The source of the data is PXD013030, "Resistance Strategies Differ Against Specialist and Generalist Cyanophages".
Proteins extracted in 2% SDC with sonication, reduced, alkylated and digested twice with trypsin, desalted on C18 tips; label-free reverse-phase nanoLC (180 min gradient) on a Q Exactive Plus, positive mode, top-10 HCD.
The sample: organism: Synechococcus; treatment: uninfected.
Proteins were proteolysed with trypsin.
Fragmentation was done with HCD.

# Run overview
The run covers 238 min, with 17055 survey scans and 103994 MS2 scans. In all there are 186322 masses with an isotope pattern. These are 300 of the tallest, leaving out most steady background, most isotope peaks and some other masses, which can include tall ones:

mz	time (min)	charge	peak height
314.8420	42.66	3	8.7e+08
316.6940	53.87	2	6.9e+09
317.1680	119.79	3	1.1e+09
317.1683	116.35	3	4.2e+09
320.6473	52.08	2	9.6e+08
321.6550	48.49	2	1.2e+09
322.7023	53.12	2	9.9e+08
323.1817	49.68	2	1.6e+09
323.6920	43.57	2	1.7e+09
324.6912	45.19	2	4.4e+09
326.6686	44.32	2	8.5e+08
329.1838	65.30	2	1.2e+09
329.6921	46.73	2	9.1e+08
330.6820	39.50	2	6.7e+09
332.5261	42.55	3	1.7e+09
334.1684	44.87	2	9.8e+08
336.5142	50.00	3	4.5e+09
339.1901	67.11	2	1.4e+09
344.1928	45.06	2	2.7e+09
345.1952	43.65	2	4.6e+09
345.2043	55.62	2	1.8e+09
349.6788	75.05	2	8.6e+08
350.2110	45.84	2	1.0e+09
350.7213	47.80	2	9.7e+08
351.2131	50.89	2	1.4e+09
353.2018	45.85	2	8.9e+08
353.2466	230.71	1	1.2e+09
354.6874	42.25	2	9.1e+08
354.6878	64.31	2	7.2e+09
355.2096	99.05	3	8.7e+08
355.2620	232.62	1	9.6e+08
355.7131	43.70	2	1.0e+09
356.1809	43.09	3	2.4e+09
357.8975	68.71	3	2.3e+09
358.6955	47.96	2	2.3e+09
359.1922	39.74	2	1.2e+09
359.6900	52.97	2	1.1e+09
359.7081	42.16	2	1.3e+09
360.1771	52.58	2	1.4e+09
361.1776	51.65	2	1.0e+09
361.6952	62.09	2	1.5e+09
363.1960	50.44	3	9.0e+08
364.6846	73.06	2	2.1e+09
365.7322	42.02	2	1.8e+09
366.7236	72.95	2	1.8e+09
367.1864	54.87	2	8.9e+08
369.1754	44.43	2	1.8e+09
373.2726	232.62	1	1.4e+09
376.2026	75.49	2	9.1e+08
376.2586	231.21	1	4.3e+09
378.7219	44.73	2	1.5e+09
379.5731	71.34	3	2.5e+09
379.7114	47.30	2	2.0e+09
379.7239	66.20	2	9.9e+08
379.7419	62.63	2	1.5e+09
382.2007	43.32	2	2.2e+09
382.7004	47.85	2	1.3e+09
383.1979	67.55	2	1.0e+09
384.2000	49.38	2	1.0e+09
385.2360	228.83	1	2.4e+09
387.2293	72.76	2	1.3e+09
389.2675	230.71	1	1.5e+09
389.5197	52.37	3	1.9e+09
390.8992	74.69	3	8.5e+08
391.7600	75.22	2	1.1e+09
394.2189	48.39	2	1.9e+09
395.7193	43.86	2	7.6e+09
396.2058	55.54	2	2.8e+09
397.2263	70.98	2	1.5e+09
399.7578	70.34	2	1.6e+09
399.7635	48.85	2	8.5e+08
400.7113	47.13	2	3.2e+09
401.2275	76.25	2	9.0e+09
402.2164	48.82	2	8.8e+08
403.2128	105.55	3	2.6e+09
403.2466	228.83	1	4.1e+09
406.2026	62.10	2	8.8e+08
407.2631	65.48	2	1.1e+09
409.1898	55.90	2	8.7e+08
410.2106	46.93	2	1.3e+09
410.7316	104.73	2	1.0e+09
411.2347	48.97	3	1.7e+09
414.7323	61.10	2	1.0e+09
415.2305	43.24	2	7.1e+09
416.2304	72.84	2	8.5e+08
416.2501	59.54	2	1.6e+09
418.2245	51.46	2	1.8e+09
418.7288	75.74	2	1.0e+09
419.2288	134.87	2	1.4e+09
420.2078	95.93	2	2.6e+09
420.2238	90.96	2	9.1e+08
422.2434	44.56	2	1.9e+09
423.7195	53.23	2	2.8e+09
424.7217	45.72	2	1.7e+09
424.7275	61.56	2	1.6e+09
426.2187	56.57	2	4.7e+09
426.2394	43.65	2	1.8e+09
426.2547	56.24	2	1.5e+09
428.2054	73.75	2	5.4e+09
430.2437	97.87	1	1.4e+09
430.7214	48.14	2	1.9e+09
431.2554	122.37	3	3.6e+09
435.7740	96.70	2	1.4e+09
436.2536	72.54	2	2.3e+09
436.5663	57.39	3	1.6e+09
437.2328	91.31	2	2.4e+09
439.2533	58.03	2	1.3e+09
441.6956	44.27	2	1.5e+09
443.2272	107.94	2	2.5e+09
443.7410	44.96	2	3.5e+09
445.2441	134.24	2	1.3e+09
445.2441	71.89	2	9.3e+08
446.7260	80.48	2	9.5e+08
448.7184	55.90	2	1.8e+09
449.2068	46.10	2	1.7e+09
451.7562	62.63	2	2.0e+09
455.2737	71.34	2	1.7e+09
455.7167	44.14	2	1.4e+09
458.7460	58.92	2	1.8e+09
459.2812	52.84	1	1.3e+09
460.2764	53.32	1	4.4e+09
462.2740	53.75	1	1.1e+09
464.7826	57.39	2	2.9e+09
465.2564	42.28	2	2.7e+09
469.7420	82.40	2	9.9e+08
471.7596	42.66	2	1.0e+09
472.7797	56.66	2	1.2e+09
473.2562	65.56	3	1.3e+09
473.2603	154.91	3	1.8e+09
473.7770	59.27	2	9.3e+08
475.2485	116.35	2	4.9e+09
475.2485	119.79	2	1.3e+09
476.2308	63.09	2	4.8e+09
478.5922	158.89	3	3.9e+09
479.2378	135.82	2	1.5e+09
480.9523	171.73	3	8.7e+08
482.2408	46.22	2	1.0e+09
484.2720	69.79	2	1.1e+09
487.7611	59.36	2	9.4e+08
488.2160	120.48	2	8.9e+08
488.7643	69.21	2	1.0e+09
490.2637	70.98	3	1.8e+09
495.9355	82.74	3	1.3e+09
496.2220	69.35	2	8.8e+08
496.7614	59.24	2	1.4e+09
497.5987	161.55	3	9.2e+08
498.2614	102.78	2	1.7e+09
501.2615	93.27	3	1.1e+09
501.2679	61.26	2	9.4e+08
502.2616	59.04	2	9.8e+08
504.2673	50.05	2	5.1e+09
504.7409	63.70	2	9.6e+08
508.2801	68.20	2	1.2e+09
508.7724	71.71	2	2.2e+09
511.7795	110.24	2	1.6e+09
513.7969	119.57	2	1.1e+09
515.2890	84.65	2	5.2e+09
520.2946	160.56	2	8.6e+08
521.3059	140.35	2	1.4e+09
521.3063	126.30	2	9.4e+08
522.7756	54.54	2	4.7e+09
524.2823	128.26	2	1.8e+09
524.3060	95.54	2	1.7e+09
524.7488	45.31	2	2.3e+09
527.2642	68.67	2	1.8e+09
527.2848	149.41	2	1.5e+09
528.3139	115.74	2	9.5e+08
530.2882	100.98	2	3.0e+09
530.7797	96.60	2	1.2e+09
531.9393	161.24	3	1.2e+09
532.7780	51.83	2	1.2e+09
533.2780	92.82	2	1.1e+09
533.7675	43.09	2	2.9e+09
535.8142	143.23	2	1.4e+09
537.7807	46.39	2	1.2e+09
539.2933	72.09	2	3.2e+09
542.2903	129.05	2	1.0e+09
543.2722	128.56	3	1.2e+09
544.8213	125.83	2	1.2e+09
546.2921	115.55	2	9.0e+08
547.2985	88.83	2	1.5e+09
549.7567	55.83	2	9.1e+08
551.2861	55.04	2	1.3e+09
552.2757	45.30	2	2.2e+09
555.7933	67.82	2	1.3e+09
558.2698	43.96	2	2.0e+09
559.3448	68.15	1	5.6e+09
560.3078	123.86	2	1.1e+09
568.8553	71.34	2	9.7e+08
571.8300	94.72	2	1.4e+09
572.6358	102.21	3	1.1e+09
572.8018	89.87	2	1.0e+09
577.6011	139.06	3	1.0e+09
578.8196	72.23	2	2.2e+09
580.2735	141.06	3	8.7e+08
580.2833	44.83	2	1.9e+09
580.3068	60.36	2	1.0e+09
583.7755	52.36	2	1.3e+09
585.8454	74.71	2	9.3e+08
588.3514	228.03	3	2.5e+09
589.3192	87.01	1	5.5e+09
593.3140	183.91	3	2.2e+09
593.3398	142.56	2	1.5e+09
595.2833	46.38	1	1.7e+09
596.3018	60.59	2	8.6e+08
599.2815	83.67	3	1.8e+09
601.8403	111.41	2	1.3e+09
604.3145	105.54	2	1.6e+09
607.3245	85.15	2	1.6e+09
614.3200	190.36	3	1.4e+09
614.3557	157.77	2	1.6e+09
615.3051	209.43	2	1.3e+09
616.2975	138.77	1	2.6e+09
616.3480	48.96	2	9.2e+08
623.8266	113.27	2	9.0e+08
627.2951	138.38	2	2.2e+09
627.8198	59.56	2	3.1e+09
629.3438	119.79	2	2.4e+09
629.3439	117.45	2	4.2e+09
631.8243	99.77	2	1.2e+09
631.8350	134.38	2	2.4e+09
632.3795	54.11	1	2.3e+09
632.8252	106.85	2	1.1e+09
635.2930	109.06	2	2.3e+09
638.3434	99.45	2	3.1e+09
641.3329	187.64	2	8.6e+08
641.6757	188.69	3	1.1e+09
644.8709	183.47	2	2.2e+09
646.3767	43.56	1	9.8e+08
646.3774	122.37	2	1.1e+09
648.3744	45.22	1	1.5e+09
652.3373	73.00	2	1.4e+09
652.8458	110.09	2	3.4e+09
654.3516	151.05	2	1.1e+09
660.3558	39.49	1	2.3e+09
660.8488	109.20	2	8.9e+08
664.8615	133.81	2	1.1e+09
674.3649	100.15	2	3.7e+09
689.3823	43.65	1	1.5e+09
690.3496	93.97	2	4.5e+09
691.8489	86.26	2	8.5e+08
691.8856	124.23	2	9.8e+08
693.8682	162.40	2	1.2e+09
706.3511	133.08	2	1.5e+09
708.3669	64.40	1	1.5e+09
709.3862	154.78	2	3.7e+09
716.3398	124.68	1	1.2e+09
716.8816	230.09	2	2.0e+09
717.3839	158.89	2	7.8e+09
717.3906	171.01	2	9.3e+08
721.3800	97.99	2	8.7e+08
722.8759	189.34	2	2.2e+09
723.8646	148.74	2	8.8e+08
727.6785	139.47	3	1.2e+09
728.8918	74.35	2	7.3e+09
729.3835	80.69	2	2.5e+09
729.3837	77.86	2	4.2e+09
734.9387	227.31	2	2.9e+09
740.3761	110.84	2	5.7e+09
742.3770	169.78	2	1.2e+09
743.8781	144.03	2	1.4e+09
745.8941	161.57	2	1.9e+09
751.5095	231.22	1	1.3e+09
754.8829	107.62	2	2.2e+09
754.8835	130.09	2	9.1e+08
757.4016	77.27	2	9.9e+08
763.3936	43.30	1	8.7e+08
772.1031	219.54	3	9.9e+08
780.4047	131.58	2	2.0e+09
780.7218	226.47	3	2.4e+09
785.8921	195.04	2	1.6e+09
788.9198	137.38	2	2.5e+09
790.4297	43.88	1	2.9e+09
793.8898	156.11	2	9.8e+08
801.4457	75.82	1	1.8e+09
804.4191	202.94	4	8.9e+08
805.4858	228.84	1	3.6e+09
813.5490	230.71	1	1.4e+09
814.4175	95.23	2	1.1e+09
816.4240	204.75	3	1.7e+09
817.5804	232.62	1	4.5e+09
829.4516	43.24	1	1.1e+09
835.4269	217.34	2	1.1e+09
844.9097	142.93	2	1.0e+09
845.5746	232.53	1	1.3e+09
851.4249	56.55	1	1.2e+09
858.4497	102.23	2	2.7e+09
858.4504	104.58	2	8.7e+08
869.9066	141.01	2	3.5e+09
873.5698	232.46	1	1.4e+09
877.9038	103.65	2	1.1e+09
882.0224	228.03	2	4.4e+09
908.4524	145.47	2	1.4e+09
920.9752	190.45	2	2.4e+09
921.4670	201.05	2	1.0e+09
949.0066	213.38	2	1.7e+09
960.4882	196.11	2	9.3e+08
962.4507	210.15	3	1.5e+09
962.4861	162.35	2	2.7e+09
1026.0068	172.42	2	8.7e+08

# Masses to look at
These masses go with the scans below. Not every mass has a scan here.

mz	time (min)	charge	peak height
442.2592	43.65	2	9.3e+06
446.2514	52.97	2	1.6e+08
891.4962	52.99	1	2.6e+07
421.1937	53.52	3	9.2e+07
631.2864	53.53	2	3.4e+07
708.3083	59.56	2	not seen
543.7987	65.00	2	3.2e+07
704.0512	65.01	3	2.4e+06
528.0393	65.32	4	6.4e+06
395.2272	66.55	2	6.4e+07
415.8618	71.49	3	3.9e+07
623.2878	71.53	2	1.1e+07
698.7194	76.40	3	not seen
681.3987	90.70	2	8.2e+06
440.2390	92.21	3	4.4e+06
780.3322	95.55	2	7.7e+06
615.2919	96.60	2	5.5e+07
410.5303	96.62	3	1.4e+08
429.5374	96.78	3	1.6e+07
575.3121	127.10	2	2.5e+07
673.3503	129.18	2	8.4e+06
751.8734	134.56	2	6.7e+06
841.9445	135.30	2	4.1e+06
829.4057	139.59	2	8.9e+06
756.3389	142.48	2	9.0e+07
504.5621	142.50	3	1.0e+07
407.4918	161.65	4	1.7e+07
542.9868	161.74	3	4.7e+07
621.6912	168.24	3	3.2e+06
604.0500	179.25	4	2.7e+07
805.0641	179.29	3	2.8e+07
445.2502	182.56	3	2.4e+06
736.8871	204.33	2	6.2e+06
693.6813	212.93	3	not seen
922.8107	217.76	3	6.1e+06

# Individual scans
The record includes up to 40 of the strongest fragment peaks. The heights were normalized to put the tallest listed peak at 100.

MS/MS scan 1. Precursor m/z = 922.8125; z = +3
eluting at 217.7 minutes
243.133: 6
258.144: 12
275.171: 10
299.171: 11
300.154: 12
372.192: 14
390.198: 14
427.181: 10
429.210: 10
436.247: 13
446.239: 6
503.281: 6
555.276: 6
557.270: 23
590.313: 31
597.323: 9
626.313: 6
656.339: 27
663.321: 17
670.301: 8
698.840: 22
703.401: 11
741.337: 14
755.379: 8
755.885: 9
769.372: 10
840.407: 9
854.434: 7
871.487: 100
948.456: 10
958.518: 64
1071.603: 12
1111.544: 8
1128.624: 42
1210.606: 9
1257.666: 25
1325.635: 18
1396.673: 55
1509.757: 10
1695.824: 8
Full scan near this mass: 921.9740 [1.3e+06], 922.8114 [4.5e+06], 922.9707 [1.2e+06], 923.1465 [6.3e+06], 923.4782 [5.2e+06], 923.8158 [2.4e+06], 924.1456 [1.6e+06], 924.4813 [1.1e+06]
ID: (pyro)-QFLGQVDKPDVDAIEGLSPAISIDQK, 99%
Peak labels: 243.133: int. IE; 258.144: y2-NH3; 275.171: y2; 299.171: int. LGQ; 300.154: int. DAI; 372.192: b3; 390.198: y3; 427.181: int. PDVD; 429.210: b4; 436.247: y8 2+; 446.239: int. FLGQ; 503.281: y4; 557.270: b5; 590.313: y5; 597.323: int. PAISID; 656.339: b6; 663.321: b12 2+; 698.840: b13 2+; 703.401: y6; 755.379: b14 2+; 755.885: b14 2+ iso1; 871.487: y8; 958.518: y9; 1071.603: y10; 1111.544: b10; 1128.624: y11; 1210.606: b11; 1257.666: y12; 1325.635: b12; 1396.673: b13; 1509.757: b14; 1695.824: b16

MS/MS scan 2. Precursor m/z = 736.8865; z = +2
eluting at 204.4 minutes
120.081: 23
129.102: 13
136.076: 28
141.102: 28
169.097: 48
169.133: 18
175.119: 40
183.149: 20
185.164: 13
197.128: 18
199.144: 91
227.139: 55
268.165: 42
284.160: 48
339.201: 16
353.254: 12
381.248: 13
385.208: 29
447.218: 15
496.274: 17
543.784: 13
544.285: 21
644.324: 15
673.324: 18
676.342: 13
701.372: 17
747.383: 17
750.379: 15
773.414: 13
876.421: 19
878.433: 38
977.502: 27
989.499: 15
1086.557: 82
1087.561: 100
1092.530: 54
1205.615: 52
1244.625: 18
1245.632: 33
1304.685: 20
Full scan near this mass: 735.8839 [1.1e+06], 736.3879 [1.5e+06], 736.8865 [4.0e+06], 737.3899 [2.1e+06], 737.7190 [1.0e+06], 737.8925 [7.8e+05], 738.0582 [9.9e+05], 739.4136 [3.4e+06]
ID: APVLDVQEFLADR, 90%
Peak labels: 120.081: imm(F); 141.102: a2; 169.097: b2; 175.119: y1; 268.165: b3; 353.254: a4; 381.248: b4; 496.274: b5; 701.372: y12 2+; 750.379: y6; 878.433: y7; 977.502: y8; 1092.530: y9; 1205.615: y10; 1304.685: y11

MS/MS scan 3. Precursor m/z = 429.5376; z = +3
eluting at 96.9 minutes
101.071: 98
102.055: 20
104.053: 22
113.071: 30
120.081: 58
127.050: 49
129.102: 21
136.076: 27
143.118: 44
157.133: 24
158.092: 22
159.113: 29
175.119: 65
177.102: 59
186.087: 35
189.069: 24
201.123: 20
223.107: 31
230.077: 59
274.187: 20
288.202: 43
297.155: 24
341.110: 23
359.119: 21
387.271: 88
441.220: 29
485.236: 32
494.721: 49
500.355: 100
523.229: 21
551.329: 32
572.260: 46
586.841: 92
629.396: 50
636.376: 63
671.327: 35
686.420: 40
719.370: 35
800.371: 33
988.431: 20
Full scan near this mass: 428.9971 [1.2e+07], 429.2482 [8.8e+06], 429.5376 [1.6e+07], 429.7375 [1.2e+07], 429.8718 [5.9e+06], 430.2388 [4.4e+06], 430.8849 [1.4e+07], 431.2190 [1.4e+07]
ID: (cam)-AGLGMEVMHER, 75%
Peak labels: 101.071: a1; 102.055: imm(E); 104.053: imm(M); 158.092: a2; 175.119: y1; 186.087: b2; 441.220: y3; 494.721: y8 2+; 572.260: y4; 671.327: y5; 800.371: y6; 988.431: y8

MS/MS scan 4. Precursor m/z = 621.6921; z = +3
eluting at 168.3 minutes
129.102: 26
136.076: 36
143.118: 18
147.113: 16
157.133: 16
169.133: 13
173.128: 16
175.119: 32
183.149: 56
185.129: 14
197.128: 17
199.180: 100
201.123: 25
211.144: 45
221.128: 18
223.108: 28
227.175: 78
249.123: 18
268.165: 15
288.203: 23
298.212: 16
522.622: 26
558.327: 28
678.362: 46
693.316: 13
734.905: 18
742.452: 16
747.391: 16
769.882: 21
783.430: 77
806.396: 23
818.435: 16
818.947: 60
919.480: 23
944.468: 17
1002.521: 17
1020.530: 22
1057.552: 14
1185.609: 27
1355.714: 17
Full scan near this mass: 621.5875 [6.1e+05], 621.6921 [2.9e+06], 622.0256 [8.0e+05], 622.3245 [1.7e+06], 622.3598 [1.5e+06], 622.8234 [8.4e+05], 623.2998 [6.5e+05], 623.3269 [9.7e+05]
ID: LLAPIGLGALEEQPDKAK, 99%
Peak labels: 129.102: y1-H2O; 147.113: y1; 157.133: int. LA-CO; 183.149: int. PI-CO; 185.129: int. LA; 199.180: a2; 201.123: y2-NH3; 211.144: int. PI; 227.175: b2; 268.165: int. PIG; 298.212: b3; 522.622: y15 3+; 558.327: y5; 678.362: y13 2+; 734.905: y14 2+; 783.430: y15 2+; 818.947: y16 2+; 944.468: y8; 1057.552: y9; 1185.609: y11; 1355.714: y13

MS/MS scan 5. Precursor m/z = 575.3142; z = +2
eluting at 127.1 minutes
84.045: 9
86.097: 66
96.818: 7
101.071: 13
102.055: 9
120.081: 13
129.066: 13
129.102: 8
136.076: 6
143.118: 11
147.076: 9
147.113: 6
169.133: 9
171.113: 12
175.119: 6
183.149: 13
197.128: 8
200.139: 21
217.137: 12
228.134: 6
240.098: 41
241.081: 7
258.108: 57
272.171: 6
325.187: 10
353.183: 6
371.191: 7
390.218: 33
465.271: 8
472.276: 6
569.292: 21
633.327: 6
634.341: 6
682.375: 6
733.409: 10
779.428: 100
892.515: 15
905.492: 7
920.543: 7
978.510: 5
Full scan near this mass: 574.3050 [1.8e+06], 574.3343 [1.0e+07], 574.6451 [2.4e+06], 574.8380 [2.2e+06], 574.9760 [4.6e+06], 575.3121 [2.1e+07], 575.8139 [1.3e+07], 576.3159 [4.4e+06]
ID: EQIPISSFTK, 90%
Peak labels: 84.045: imm(E-H2O); 86.097: imm(L/I); 101.071: imm(Q); 102.055: a1; 120.081: imm(F); 129.102: y1-H2O; 147.113: y1; 240.098: b2-H2O; 241.081: b2-NH3; 258.108: b2; 353.183: b3-H2O; 371.191: b3; 390.218: y7 2+; 569.292: y5; 633.327: int. PISSFT; 682.375: y6; 779.428: y7; 892.515: y8

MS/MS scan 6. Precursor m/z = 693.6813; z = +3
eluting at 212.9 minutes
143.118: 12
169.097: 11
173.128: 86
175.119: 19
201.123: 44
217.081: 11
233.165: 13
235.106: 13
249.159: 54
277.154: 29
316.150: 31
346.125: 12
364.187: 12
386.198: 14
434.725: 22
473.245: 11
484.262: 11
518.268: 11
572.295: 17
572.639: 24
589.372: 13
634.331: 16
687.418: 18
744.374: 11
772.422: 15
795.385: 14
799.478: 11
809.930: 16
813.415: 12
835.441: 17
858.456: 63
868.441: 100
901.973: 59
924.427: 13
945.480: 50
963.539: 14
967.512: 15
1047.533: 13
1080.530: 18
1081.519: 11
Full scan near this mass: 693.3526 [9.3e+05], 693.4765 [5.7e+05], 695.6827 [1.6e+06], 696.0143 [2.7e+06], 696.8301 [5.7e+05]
ID: none found

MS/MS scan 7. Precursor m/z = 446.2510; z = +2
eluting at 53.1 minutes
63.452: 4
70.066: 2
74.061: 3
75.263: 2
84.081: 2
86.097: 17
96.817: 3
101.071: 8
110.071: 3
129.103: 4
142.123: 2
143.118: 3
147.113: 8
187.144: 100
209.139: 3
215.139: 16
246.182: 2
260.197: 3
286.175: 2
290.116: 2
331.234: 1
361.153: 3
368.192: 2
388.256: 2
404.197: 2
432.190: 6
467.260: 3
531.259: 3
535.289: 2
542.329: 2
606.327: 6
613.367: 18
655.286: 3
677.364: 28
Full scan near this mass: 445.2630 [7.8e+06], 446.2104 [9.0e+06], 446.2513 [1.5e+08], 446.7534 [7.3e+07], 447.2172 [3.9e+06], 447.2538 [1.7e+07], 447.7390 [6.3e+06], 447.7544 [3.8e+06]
ID: TIAAM(ox)AAVK, 99%
Peak labels: 74.061: a1; 84.081: imm(K-NH3); 86.097: imm(L/I); 129.103: y1-H2O; 147.113: y1; 187.144: a2; 215.139: b2; 246.182: y2; 286.175: b3; 290.116: int. AAM(ox); 361.153: int. AAM(ox)A; 388.256: y4; 535.289: y5; 542.329: y6-CH4SO; 606.327: y6; 613.367: y7-CH4SO; 677.364: y7

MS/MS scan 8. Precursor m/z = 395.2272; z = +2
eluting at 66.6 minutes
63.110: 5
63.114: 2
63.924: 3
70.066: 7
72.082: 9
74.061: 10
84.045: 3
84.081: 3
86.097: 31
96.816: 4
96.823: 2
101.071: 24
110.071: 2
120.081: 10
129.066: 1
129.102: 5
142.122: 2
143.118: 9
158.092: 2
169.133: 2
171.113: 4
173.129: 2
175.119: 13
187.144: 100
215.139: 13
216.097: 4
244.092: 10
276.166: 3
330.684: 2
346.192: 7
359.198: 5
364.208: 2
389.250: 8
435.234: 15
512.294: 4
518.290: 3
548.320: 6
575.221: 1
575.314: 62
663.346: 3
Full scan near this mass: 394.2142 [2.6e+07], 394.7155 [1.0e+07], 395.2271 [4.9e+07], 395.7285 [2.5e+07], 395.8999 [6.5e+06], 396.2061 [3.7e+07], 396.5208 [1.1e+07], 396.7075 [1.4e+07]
ID: TLGELTR, 99%
Peak labels: 74.061: a1; 84.045: imm(E-H2O); 86.097: imm(L/I); 143.118: int. LG-CO; 158.092: y1-NH3; 171.113: int. LG; 175.119: y1; 187.144: a2; 215.139: b2; 276.166: y2; 389.250: y3; 518.290: y4; 575.314: y5

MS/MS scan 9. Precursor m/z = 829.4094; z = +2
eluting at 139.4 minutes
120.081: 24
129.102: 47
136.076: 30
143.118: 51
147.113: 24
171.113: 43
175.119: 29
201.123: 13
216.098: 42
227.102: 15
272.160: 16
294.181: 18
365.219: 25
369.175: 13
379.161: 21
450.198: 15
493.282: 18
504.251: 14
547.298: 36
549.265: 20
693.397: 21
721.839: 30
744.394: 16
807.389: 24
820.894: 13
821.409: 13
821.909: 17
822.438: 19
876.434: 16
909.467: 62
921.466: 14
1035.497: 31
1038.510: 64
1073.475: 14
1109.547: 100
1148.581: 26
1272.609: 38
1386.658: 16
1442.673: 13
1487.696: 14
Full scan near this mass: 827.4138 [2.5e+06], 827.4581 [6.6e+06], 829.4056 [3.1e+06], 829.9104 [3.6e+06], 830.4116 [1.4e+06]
ID: AVTNYAESESLQAFK, 99%
Peak labels: 120.081: imm(F); 129.102: y1-H2O; 136.076: imm(Y); 143.118: a2; 147.113: y1; 171.113: b2; 201.123: int. VT; 216.098: int. TN; 272.160: b3; 294.181: y2; 365.219: y3; 369.175: b4-NH3; 379.161: int. TNY; 450.198: int. TNYA; 493.282: y4; 549.265: b5; 693.397: y6; 820.894: precursor-NH3 2+; 822.438: y7; 909.467: y8; 1038.510: y9; 1109.547: y10; 1272.609: y11; 1386.658: y12; 1487.696: y13

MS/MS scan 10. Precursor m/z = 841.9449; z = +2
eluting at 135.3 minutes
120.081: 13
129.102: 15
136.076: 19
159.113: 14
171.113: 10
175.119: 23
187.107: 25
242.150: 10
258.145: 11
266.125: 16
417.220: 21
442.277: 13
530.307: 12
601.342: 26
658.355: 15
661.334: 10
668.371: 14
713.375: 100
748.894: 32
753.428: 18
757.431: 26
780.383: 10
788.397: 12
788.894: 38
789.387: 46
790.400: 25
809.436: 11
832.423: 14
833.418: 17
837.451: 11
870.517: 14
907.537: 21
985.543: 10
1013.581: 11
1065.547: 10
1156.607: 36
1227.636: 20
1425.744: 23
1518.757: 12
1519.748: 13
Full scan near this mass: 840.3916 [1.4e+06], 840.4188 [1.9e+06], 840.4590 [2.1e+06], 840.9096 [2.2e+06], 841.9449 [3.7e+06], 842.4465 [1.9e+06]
ID: SVAPTAGNDLGVALGANR, 99%
Peak labels: 159.113: a2; 171.113: int. VA; 175.119: y1; 187.107: b2; 242.150: int. ALG; 258.145: b3; 417.220: y4; 530.307: y5; 601.342: y6; 713.375: y15 2+; 748.894: y16 2+; 757.431: y8; 870.517: y9; 985.543: y10; 1156.607: y12; 1227.636: y13; 1425.744: y15

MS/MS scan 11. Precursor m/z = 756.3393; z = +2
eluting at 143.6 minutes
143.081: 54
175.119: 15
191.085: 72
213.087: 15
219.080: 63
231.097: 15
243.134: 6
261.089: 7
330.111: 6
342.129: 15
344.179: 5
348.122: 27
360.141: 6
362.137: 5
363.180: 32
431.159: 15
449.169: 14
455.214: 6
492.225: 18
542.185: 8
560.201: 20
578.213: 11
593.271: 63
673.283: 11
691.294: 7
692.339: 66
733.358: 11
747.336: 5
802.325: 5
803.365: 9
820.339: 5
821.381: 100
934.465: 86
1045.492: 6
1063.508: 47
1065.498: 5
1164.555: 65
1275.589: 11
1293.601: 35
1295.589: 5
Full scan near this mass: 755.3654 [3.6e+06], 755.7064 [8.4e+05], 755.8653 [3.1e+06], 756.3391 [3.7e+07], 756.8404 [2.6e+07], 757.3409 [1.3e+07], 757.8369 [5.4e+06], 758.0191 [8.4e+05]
ID: SMETELEVTEGMR, 99%
Peak labels: 175.119: y1; 191.085: a2; 213.087: int. ET-H2O; 219.080: b2; 231.097: int. ET; 243.134: int. EL; 261.089: int. ME; 330.111: b3-H2O; 342.129: int. ETE-H2O; 344.179: int. TEL; 348.122: b3; 360.141: int. ETE; 362.137: int. MET; 363.180: y3; 431.159: b4-H2O; 449.169: b4; 492.225: y4; 560.201: b5-H2O; 578.213: b5; 593.271: y5; 673.283: b6-H2O; 691.294: b6; 692.339: y6; 747.336: precursor-H2O 2+; 802.325: b7-H2O; 803.365: y7-H2O; 820.339: b7; 821.381: y7; 934.465: y8; 1045.492: y9-H2O; 1063.508: y9; 1164.555: y10; 1275.589: y11-H2O; 1293.601: y11

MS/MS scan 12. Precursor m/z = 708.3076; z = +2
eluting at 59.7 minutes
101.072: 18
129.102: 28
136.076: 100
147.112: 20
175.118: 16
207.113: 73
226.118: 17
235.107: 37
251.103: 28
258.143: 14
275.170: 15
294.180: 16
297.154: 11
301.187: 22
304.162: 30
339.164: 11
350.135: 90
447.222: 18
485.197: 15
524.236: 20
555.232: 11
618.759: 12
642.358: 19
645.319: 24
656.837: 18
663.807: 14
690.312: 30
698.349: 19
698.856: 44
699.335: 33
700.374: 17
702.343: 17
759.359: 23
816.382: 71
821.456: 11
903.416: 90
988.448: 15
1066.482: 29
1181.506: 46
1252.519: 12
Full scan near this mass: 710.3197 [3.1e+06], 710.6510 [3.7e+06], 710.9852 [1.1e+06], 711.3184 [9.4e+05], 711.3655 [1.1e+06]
ID: YADYSGGGPTGDQK, 99%
Peak labels: 101.072: imm(Q); 129.102: y1-H2O; 136.076: imm(Y); 147.112: y1; 207.113: a2; 235.107: b2; 251.103: int. YS; 258.143: y2-NH3; 275.170: y2; 350.135: b3; 447.222: y4; 645.319: y6; 702.343: y7; 759.359: y8; 816.382: y9; 903.416: y10; 1066.482: y11; 1181.506: y12

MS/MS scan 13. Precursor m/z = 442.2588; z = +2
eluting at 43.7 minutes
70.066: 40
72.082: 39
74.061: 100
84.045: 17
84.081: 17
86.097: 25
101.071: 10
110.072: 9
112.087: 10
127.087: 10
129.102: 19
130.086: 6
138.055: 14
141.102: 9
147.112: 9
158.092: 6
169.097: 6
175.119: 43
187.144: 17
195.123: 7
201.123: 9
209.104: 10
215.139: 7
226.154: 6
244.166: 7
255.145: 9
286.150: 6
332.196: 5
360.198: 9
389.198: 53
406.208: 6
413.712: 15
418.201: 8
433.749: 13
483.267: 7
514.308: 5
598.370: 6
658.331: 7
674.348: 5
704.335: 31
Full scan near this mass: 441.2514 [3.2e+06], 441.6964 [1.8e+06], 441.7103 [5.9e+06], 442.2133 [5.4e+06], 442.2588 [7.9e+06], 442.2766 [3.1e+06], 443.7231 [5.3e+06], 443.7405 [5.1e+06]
ID: REPVVQR, 70%
Peak labels: 70.066: imm(P); 72.082: imm(V); 84.045: imm(E-H2O); 101.071: imm(Q); 112.087: imm(R-NH3); 158.092: y1-NH3; 175.119: y1; 286.150: b2; 433.749: precursor-NH3 2+; 598.370: y5

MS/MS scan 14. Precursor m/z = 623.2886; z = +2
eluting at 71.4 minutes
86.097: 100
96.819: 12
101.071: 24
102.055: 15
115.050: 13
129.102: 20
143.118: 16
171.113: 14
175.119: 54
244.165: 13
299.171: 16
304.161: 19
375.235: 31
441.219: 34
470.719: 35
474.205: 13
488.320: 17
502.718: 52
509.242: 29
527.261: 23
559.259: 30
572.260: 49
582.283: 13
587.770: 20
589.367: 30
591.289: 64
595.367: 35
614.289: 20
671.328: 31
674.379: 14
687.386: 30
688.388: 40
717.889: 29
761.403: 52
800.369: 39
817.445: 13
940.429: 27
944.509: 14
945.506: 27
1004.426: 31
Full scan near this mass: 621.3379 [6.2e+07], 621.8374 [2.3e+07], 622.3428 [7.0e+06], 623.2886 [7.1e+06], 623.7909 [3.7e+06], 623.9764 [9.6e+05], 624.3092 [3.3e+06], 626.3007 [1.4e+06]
ID: AGLGM(ox)EVMHER, 99%
Peak labels: 86.097: imm(L/I); 101.071: a2; 102.055: imm(E); 143.118: int. GL-CO; 171.113: int. GL; 175.119: y1; 299.171: b4; 304.161: y2; 441.219: y3; 470.719: y8-CH4SO 2+; 474.205: y7 2+; 502.718: y8 2+; 527.261: y9-CH4SO 2+; 559.259: y9 2+; 572.260: y4; 587.770: y10 2+; 591.289: precursor-CH4SO 2+; 614.289: precursor-H2O 2+; 671.328: y5; 800.369: y6; 940.429: y8-CH4SO; 1004.426: y8

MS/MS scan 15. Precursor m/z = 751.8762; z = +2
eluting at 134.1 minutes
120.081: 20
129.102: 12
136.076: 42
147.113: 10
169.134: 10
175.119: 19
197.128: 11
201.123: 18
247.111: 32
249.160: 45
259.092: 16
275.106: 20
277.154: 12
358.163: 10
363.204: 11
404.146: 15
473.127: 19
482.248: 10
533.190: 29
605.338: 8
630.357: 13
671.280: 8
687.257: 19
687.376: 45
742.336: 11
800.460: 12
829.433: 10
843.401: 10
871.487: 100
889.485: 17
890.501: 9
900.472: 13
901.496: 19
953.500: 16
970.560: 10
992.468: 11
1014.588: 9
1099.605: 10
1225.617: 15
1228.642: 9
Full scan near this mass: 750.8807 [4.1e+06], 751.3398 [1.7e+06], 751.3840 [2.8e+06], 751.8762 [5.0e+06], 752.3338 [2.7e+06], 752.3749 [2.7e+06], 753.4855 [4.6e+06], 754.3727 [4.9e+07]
ID: LSDGDLAFELHQR via the M+2 peak, 65%; or C(cam)LEEVPATIEVNK via the M+1 peak, 10%
Another sequence also explains some of the peaks.
Peak labels (best match): 120.081: imm(F); 175.119: y1; 201.123: b2; 829.433: y6; 900.472: y7

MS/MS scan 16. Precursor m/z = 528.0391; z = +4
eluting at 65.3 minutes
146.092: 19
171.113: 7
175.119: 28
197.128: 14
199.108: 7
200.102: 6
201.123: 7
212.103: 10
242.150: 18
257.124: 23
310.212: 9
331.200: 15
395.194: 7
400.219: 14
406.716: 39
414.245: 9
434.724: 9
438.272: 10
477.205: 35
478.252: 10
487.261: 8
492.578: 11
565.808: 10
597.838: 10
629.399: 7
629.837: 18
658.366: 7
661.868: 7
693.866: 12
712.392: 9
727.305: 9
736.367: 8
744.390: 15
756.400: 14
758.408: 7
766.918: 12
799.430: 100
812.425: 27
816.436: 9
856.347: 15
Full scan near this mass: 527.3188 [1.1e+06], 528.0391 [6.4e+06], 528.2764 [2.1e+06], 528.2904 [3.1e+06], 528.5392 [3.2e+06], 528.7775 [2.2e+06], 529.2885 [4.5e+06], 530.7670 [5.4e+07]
ID: KVGHSLTQQGRPVSGVM(ox)VGR, 90%
Peak labels: 175.119: y1; 414.245: y4-CH4SO; 565.808: y11 2+; 597.838: y12-CH4SO 2+; 629.837: y12 2+; 661.868: y13-CH4SO 2+; 693.866: y13 2+; 712.392: y14-CH4SO 2+; 744.390: y14 2+; 758.408: b15-NH3 2+; 766.918: b15 2+

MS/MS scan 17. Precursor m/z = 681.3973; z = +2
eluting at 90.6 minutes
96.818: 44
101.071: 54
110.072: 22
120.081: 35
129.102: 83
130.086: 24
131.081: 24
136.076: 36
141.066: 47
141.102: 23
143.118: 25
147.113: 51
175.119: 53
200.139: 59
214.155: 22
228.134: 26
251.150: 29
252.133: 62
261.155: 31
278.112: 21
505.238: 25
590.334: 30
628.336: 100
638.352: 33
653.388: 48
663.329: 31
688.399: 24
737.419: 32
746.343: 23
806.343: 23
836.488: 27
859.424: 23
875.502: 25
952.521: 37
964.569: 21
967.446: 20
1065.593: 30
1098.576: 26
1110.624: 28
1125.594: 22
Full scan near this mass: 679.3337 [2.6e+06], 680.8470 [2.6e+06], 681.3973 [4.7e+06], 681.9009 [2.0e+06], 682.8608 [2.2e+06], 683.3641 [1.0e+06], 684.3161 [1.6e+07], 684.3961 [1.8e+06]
ID: unidentified

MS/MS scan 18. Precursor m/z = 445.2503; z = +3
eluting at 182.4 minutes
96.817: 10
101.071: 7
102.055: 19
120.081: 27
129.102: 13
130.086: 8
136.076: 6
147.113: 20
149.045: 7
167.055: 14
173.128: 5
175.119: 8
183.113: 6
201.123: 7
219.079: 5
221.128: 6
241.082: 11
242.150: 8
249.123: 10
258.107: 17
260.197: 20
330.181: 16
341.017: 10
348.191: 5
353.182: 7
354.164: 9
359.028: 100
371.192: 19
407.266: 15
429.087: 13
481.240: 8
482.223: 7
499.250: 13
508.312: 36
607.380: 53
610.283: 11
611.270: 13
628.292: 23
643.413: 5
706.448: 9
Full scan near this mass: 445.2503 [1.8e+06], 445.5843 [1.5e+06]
ID: QELQEVVTFLK, 99%
Peak labels: 101.071: a1; 102.055: imm(E); 120.081: imm(F); 129.102: y1-H2O; 130.086: y1-NH3; 147.113: y1; 173.128: int. VT-CO; 183.113: int. VT-H2O; 201.123: int. VT; 221.128: int. TF-CO; 241.082: b2-NH3; 242.150: int. LQ; 249.123: int. TF; 258.107: b2; 260.197: y2; 330.181: int. VTF-H2O; 348.191: int. VTF; 353.182: b3-H2O; 354.164: b3-NH3; 371.192: b3; 407.266: y3; 481.240: b4-H2O; 482.223: b4-NH3; 499.250: b4; 508.312: y4; 607.380: y5; 610.283: b5-H2O; 611.270: b5-NH3; 628.292: b5; 706.448: y6

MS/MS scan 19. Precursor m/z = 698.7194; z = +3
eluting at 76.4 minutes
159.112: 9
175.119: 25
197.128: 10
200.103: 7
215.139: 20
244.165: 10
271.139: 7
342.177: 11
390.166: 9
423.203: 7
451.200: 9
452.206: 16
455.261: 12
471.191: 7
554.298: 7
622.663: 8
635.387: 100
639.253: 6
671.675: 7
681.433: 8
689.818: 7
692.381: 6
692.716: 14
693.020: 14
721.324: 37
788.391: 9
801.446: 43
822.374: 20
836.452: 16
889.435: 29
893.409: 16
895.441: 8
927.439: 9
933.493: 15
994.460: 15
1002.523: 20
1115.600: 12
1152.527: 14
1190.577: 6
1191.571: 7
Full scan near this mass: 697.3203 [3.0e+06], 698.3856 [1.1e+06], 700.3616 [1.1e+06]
ID: KVGHSLTQQGRPVSGVMVGR via the M+1 peak, 60%
Peak labels: 175.119: y1; 622.663: y18 3+; 692.381: precursor-H2O 3+; 692.716: precursor-NH3 3+; 836.452: y16 2+; 933.493: y18 2+

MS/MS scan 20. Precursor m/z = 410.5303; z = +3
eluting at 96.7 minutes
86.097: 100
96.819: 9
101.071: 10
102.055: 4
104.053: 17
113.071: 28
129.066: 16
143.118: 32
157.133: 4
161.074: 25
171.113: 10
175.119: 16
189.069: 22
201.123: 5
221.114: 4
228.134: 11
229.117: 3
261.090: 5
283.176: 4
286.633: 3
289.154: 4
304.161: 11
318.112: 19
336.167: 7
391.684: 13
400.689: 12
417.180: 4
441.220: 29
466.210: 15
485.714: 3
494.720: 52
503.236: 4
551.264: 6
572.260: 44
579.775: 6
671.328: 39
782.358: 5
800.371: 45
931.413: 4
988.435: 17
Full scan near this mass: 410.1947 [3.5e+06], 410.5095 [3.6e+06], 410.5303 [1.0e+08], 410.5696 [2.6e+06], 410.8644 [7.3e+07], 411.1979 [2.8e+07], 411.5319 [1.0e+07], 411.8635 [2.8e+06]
Relative to scan 14, the neutral mass is about 15.99 Da lighter. Recurring here: that scan's y1, y2, y3, y4, y5 and y6. Shifted by that mass, divided by the ion's charge: that scan's y7 2+ to 466.210, y8 to 988.435, y8 2+ to 494.720, y9 2+ to 551.264, y10 2+ to 579.775.
ID: AGLGMEVMHER, 99%
Peak labels: 86.097: imm(L/I); 101.071: a2; 102.055: imm(E); 104.053: imm(M); 129.066: b2; 143.118: int. GL-CO; 161.074: int. GM-CO; 171.113: int. GL; 175.119: y1; 189.069: int. GM; 201.123: int. EV-CO; 221.114: y3 2+; 228.134: int. GLG; 229.117: int. EV; 261.090: int. ME; 286.633: y4 2+; 304.161: y2; 318.112: int. GME; 336.167: y5 2+; 391.684: y6-H2O 2+; 400.689: y6 2+; 417.180: int. GMEV; 441.220: y3; 466.210: y7 2+; 485.714: y8-H2O 2+; 494.720: y8 2+; 551.264: y9 2+; 572.260: y4; 579.775: y10 2+; 671.328: y5; 782.358: y6-H2O; 800.371: y6; 931.413: y7; 988.435: y8

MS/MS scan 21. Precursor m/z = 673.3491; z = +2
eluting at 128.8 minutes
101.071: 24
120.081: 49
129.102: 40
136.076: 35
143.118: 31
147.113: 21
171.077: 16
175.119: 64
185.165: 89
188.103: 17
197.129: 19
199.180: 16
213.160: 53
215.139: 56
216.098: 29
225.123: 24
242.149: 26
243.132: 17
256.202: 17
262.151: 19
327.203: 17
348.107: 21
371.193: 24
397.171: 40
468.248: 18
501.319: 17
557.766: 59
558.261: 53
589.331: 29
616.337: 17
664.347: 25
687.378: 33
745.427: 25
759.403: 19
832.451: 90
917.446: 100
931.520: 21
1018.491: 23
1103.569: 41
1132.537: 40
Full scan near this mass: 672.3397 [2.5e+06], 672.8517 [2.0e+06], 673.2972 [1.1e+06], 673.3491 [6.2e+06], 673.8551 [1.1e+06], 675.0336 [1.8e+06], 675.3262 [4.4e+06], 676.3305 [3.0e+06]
ID: ELGDVSK(fo)SDLVR, 90%
Peak labels: 175.119: y1; 215.139: a2; 225.123: b2-H2O; 243.132: b2; 397.171: b4-H2O; 589.331: y5; 664.347: precursor-H2O 2+; 745.427: y6; 832.451: y7; 931.520: y8; 1103.569: y10

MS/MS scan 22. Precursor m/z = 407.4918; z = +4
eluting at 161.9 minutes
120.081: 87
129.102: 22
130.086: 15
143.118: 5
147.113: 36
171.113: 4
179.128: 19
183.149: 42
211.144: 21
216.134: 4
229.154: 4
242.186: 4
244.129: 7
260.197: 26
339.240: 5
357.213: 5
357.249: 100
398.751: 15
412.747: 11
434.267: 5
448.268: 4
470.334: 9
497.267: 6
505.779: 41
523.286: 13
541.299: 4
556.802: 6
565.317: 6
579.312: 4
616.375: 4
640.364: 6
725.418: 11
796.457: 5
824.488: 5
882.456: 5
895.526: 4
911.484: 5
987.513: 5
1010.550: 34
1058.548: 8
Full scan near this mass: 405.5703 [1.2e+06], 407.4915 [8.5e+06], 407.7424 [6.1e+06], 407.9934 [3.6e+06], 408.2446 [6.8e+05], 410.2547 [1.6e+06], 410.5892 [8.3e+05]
ID: KPKEELVADFLPLK, 99%
Peak labels: 120.081: imm(F); 129.102: y1-H2O; 130.086: y1-NH3; 143.118: int. VA-CO; 147.113: y1; 171.113: int. VA; 179.128: y3 2+; 183.149: int. LP-CO; 211.144: int. LP; 242.186: y2-H2O; 260.197: y2; 339.240: y3-H2O; 357.249: y3; 412.747: b7 2+; 448.268: b8 2+; 470.334: y4; 497.267: b9-NH3 2+; 505.779: b9 2+; 579.312: b10 2+; 725.418: b6; 824.488: b7; 895.526: b8; 1010.550: b9

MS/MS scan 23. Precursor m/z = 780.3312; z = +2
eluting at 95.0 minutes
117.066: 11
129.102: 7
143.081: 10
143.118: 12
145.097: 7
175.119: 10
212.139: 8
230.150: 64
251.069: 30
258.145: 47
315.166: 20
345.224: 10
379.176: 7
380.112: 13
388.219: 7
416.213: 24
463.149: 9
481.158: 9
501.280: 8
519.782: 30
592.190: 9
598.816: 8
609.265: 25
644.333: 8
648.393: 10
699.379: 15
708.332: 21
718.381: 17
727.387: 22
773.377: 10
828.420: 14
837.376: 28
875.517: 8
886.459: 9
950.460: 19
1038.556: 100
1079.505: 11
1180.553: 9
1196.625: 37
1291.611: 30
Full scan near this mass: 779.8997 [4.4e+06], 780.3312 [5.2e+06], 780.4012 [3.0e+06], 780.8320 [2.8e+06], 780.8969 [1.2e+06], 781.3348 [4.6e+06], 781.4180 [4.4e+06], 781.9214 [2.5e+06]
ID: SM(diox)ETELEVTEGM(ox)R, 85%
Peak labels: 175.119: y1; 251.069: b2; 379.176: y3; 380.112: b3; 463.149: b4-H2O; 481.158: b4; 592.190: b5-H2O; 609.265: y5; 644.333: y6-CH4SO; 708.332: y6; 773.377: y7-CH4SO; 837.376: y7; 886.459: y8-CH4SO; 950.460: y8; 1079.505: y9; 1180.553: y10

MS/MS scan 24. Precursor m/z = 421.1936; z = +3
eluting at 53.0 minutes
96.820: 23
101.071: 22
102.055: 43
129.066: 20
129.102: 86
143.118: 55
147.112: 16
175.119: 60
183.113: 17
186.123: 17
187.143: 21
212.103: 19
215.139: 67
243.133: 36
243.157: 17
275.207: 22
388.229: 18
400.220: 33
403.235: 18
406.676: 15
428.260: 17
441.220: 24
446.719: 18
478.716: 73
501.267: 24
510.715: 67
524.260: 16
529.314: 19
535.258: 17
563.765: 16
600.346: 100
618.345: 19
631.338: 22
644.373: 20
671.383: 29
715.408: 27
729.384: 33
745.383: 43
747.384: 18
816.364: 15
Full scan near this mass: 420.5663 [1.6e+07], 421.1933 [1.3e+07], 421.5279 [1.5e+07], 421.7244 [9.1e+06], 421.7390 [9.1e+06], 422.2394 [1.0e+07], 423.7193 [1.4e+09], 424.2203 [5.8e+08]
Against scan 14, the neutral mass is about 16.00 Da heavier. Shared peaks include scan 14's y1 and y3. Shifted by that mass, divided by the ion's charge: that scan's y6 to 816.364, y8 2+ to 510.715.
ID: AGLGM(ox)EVM(ox)HER, 99%
Peak labels: 101.071: a2; 102.055: imm(E); 129.066: b2; 175.119: y1; 441.220: y3; 478.716: y8-CH4SO 2+; 510.715: y8 2+; 524.260: y4-CH4SO; 816.364: y6

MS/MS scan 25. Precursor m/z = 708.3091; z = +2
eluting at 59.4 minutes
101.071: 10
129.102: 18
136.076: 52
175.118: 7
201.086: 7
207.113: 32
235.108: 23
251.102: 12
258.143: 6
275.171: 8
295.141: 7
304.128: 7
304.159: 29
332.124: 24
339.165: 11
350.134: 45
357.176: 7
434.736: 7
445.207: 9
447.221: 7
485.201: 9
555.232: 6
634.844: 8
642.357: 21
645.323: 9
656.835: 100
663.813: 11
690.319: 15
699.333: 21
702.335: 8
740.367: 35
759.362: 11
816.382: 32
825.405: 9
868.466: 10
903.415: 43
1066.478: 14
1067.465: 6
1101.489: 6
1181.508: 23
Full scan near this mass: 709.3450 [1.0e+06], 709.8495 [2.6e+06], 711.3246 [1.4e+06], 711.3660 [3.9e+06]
Same precursor as scan 12 and at about the same time. Recurring here: that scan's y4, y6, y7, y8, y9, y10, y11 and y12.
ID: YADYSGGGPTGDQK, 99%
Peak labels: 101.071: imm(Q); 129.102: y1-H2O; 136.076: imm(Y); 207.113: a2; 235.108: b2; 251.102: int. YS; 258.143: y2-NH3; 275.171: y2; 332.124: b3-H2O; 350.134: b3; 447.221: y4; 645.323: y6; 702.335: y7; 759.362: y8; 816.382: y9; 903.415: y10; 1066.478: y11; 1181.508: y12

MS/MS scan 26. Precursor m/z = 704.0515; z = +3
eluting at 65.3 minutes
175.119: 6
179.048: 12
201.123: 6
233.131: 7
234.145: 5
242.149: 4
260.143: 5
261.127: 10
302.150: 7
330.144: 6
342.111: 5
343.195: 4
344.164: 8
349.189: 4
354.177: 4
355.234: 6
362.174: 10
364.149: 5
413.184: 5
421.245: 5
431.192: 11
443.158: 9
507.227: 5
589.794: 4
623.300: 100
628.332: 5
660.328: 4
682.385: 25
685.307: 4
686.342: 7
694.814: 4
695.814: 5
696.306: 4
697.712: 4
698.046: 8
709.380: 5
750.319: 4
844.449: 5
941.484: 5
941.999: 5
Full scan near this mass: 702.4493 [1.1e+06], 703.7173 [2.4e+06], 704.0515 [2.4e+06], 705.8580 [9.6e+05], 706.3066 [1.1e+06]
ID: KVGHSLTQQGRPVSGVM(ox)VGR via the M+1 peak, 50%
Peak labels: 175.119: y1; 682.385: precursor-CH4SO 3+; 697.712: precursor-H2O 3+; 698.046: precursor-NH3 3+; 844.449: y16 2+; 941.484: y18 2+

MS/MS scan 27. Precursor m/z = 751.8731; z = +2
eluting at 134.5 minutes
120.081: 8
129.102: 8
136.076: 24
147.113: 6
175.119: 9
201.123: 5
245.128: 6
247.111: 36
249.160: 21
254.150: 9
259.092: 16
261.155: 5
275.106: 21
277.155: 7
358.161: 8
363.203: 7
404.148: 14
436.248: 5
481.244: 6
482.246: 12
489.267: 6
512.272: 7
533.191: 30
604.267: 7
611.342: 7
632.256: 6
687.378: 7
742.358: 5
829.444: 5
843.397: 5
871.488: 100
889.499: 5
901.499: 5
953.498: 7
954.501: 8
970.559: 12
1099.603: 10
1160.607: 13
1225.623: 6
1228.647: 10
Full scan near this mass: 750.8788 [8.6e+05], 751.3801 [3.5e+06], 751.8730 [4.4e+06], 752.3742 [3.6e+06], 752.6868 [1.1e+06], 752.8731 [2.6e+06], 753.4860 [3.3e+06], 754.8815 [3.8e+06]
ID: LSDGDLAFELHQR via the M+2 peak, 30%
Peak labels: 120.081: imm(F); 175.119: y1; 201.123: b2; 742.358: precursor-NH3 2+; 829.444: y6

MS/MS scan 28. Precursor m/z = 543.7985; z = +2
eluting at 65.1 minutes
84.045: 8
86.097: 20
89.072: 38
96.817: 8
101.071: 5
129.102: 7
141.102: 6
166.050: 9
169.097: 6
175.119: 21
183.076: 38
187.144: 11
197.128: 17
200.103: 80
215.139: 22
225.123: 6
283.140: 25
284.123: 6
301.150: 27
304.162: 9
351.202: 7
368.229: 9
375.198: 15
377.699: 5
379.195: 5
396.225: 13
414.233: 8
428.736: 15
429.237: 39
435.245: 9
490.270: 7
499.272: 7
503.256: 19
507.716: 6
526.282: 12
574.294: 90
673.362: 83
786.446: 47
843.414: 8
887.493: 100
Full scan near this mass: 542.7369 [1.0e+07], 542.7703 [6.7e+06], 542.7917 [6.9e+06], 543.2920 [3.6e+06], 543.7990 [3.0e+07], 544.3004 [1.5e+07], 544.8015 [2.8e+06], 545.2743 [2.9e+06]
ID: AQTLVAQAER, 99%
Peak labels: 84.045: imm(E-H2O); 86.097: imm(L/I); 101.071: imm(Q); 175.119: y1; 183.076: b2-NH3; 187.144: int. TL-CO; 197.128: int. TL-H2O; 200.103: b2; 215.139: int. TL; 283.140: b3-H2O; 284.123: b3-NH3; 301.150: b3; 304.162: y2; 375.198: y3; 396.225: b4-H2O; 414.233: b4; 435.245: y8-H2O 2+; 499.272: y9-H2O 2+; 503.256: y4; 574.294: y5; 673.362: y6; 786.446: y7; 887.493: y8

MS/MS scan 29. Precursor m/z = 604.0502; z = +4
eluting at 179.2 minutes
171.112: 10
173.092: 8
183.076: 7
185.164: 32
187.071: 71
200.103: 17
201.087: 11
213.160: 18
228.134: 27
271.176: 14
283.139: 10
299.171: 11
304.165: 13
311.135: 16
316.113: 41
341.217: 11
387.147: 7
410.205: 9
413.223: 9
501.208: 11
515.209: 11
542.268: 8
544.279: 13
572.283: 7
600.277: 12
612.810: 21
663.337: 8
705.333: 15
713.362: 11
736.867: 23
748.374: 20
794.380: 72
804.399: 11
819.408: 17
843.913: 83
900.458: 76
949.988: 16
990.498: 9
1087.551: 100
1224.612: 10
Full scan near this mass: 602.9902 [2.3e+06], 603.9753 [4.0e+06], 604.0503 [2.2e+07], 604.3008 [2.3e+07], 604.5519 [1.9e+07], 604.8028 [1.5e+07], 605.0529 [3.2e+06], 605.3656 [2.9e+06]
ID: DAEAGAVLVDFTHPSVVYEHTR, 99%
Peak labels: 171.112: int. AV; 173.092: int. AE-CO; 183.076: int. AE-H2O; 185.164: int. VL-CO; 187.071: b2; 200.103: int. AGA; 201.087: int. AE; 213.160: int. VL; 228.134: int. GAV; 299.171: int. AGAV; 316.113: b3; 341.217: int. GAVL; 387.147: b4; 413.223: y3; 501.208: int. DFTH; 515.209: b6; 542.268: y4; 544.279: y9 2+; 612.810: y10 2+; 663.337: y11 2+; 705.333: y5; 736.867: y12 2+; 794.380: y13 2+; 804.399: y6; 843.913: y14 2+; 900.458: y15 2+; 949.988: y16 2+; 990.498: y8; 1087.551: y9; 1224.612: y10

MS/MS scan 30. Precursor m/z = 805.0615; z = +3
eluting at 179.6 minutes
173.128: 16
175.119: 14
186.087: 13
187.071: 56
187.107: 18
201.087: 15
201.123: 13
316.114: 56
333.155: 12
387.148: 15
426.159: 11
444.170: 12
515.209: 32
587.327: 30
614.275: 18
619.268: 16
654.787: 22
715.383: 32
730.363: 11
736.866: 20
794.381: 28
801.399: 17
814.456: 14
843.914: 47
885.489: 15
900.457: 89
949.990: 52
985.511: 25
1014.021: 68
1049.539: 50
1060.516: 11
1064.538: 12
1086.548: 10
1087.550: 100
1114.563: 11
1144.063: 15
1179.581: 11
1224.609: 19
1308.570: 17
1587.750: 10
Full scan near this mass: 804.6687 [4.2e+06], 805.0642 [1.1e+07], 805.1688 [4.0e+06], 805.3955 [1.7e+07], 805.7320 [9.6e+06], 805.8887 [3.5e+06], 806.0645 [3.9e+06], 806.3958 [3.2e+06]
The same neutral mass as scan 29, at another charge and at about the same time. Shared peaks include scan 29's b6, y9, y10, y12 2+, y13 2+, y14 2+, y15 2+ and y16 2+.
ID: DAEAGAVLVDFTHPSVVYEHTR, 99%
Peak labels: 175.119: y1; 187.071: b2; 187.107: int. SV; 201.087: int. AE; 316.114: b3; 387.148: b4; 426.159: b5-H2O; 444.170: b5; 515.209: b6; 614.275: b7; 736.866: y12 2+; 794.381: y13 2+; 843.914: y14 2+; 900.457: y15 2+; 949.990: y16 2+; 985.511: y17 2+; 1014.021: y18 2+; 1049.539: y19 2+; 1060.516: b20-H2O 2+; 1087.550: y9; 1224.609: y10; 1587.750: y13

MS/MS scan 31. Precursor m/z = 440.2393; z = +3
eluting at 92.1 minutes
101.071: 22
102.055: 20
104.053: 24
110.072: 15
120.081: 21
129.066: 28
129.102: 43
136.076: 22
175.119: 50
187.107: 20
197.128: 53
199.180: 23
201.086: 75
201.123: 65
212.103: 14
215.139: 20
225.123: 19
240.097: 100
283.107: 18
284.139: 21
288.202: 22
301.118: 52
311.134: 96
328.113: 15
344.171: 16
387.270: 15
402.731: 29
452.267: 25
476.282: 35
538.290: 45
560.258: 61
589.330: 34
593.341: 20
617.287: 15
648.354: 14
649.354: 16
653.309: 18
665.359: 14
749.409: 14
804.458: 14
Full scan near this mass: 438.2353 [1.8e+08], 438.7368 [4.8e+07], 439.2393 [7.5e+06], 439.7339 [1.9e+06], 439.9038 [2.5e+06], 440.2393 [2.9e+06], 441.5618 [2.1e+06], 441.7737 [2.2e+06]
ID: ELGDVSKSDLVR via the M+1 peak, 99%
Peak labels: 102.055: a1; 175.119: y1; 215.139: a2; 225.123: b2-H2O; 387.270: y3; 402.731: y7 2+; 452.267: y8 2+; 538.290: y10 2+; 589.330: y5; 804.458: y7

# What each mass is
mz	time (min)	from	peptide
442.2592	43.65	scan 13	REPVVQR (uncertain)
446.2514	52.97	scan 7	TIAAM(ox)AAVK
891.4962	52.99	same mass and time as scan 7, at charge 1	TIAAM(ox)AAVK
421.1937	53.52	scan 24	AGLGM(ox)EVM(ox)HER
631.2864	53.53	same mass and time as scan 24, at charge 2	AGLGM(ox)EVM(ox)HER
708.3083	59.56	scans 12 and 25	YADYSGGGPTGDQK
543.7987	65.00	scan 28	AQTLVAQAER
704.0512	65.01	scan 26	KVGHSLTQQGRPVSGVM(ox)VGR via the M+1 peak (uncertain)
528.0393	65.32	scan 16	KVGHSLTQQGRPVSGVM(ox)VGR
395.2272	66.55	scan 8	TLGELTR
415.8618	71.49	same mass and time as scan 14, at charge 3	AGLGM(ox)EVMHER
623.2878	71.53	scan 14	AGLGM(ox)EVMHER
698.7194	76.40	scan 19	KVGHSLTQQGRPVSGVMVGR via the M+1 peak (uncertain)
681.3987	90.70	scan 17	no label
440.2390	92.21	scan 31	ELGDVSKSDLVR via the M+1 peak
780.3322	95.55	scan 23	SM(diox)ETELEVTEGM(ox)R
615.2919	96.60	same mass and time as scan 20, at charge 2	AGLGMEVMHER
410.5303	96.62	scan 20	AGLGMEVMHER
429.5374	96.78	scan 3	(cam)-AGLGMEVMHER (uncertain)
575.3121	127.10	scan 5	EQIPISSFTK
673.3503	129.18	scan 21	ELGDVSK(fo)SDLVR
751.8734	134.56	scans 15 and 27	LSDGDLAFELHQR via the M+2 peak (uncertain)
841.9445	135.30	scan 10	SVAPTAGNDLGVALGANR
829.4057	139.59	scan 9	AVTNYAESESLQAFK
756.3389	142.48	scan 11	SMETELEVTEGMR
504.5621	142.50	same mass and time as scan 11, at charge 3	SMETELEVTEGMR
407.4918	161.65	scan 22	KPKEELVADFLPLK
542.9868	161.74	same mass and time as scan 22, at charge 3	KPKEELVADFLPLK
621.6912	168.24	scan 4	LLAPIGLGALEEQPDKAK
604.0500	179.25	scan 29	DAEAGAVLVDFTHPSVVYEHTR
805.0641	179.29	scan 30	DAEAGAVLVDFTHPSVVYEHTR
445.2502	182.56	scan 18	QELQEVVTFLK
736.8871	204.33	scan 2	APVLDVQEFLADR
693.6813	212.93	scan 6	no label
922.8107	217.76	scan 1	(pyro)-QFLGQVDKPDVDAIEGLSPAISIDQK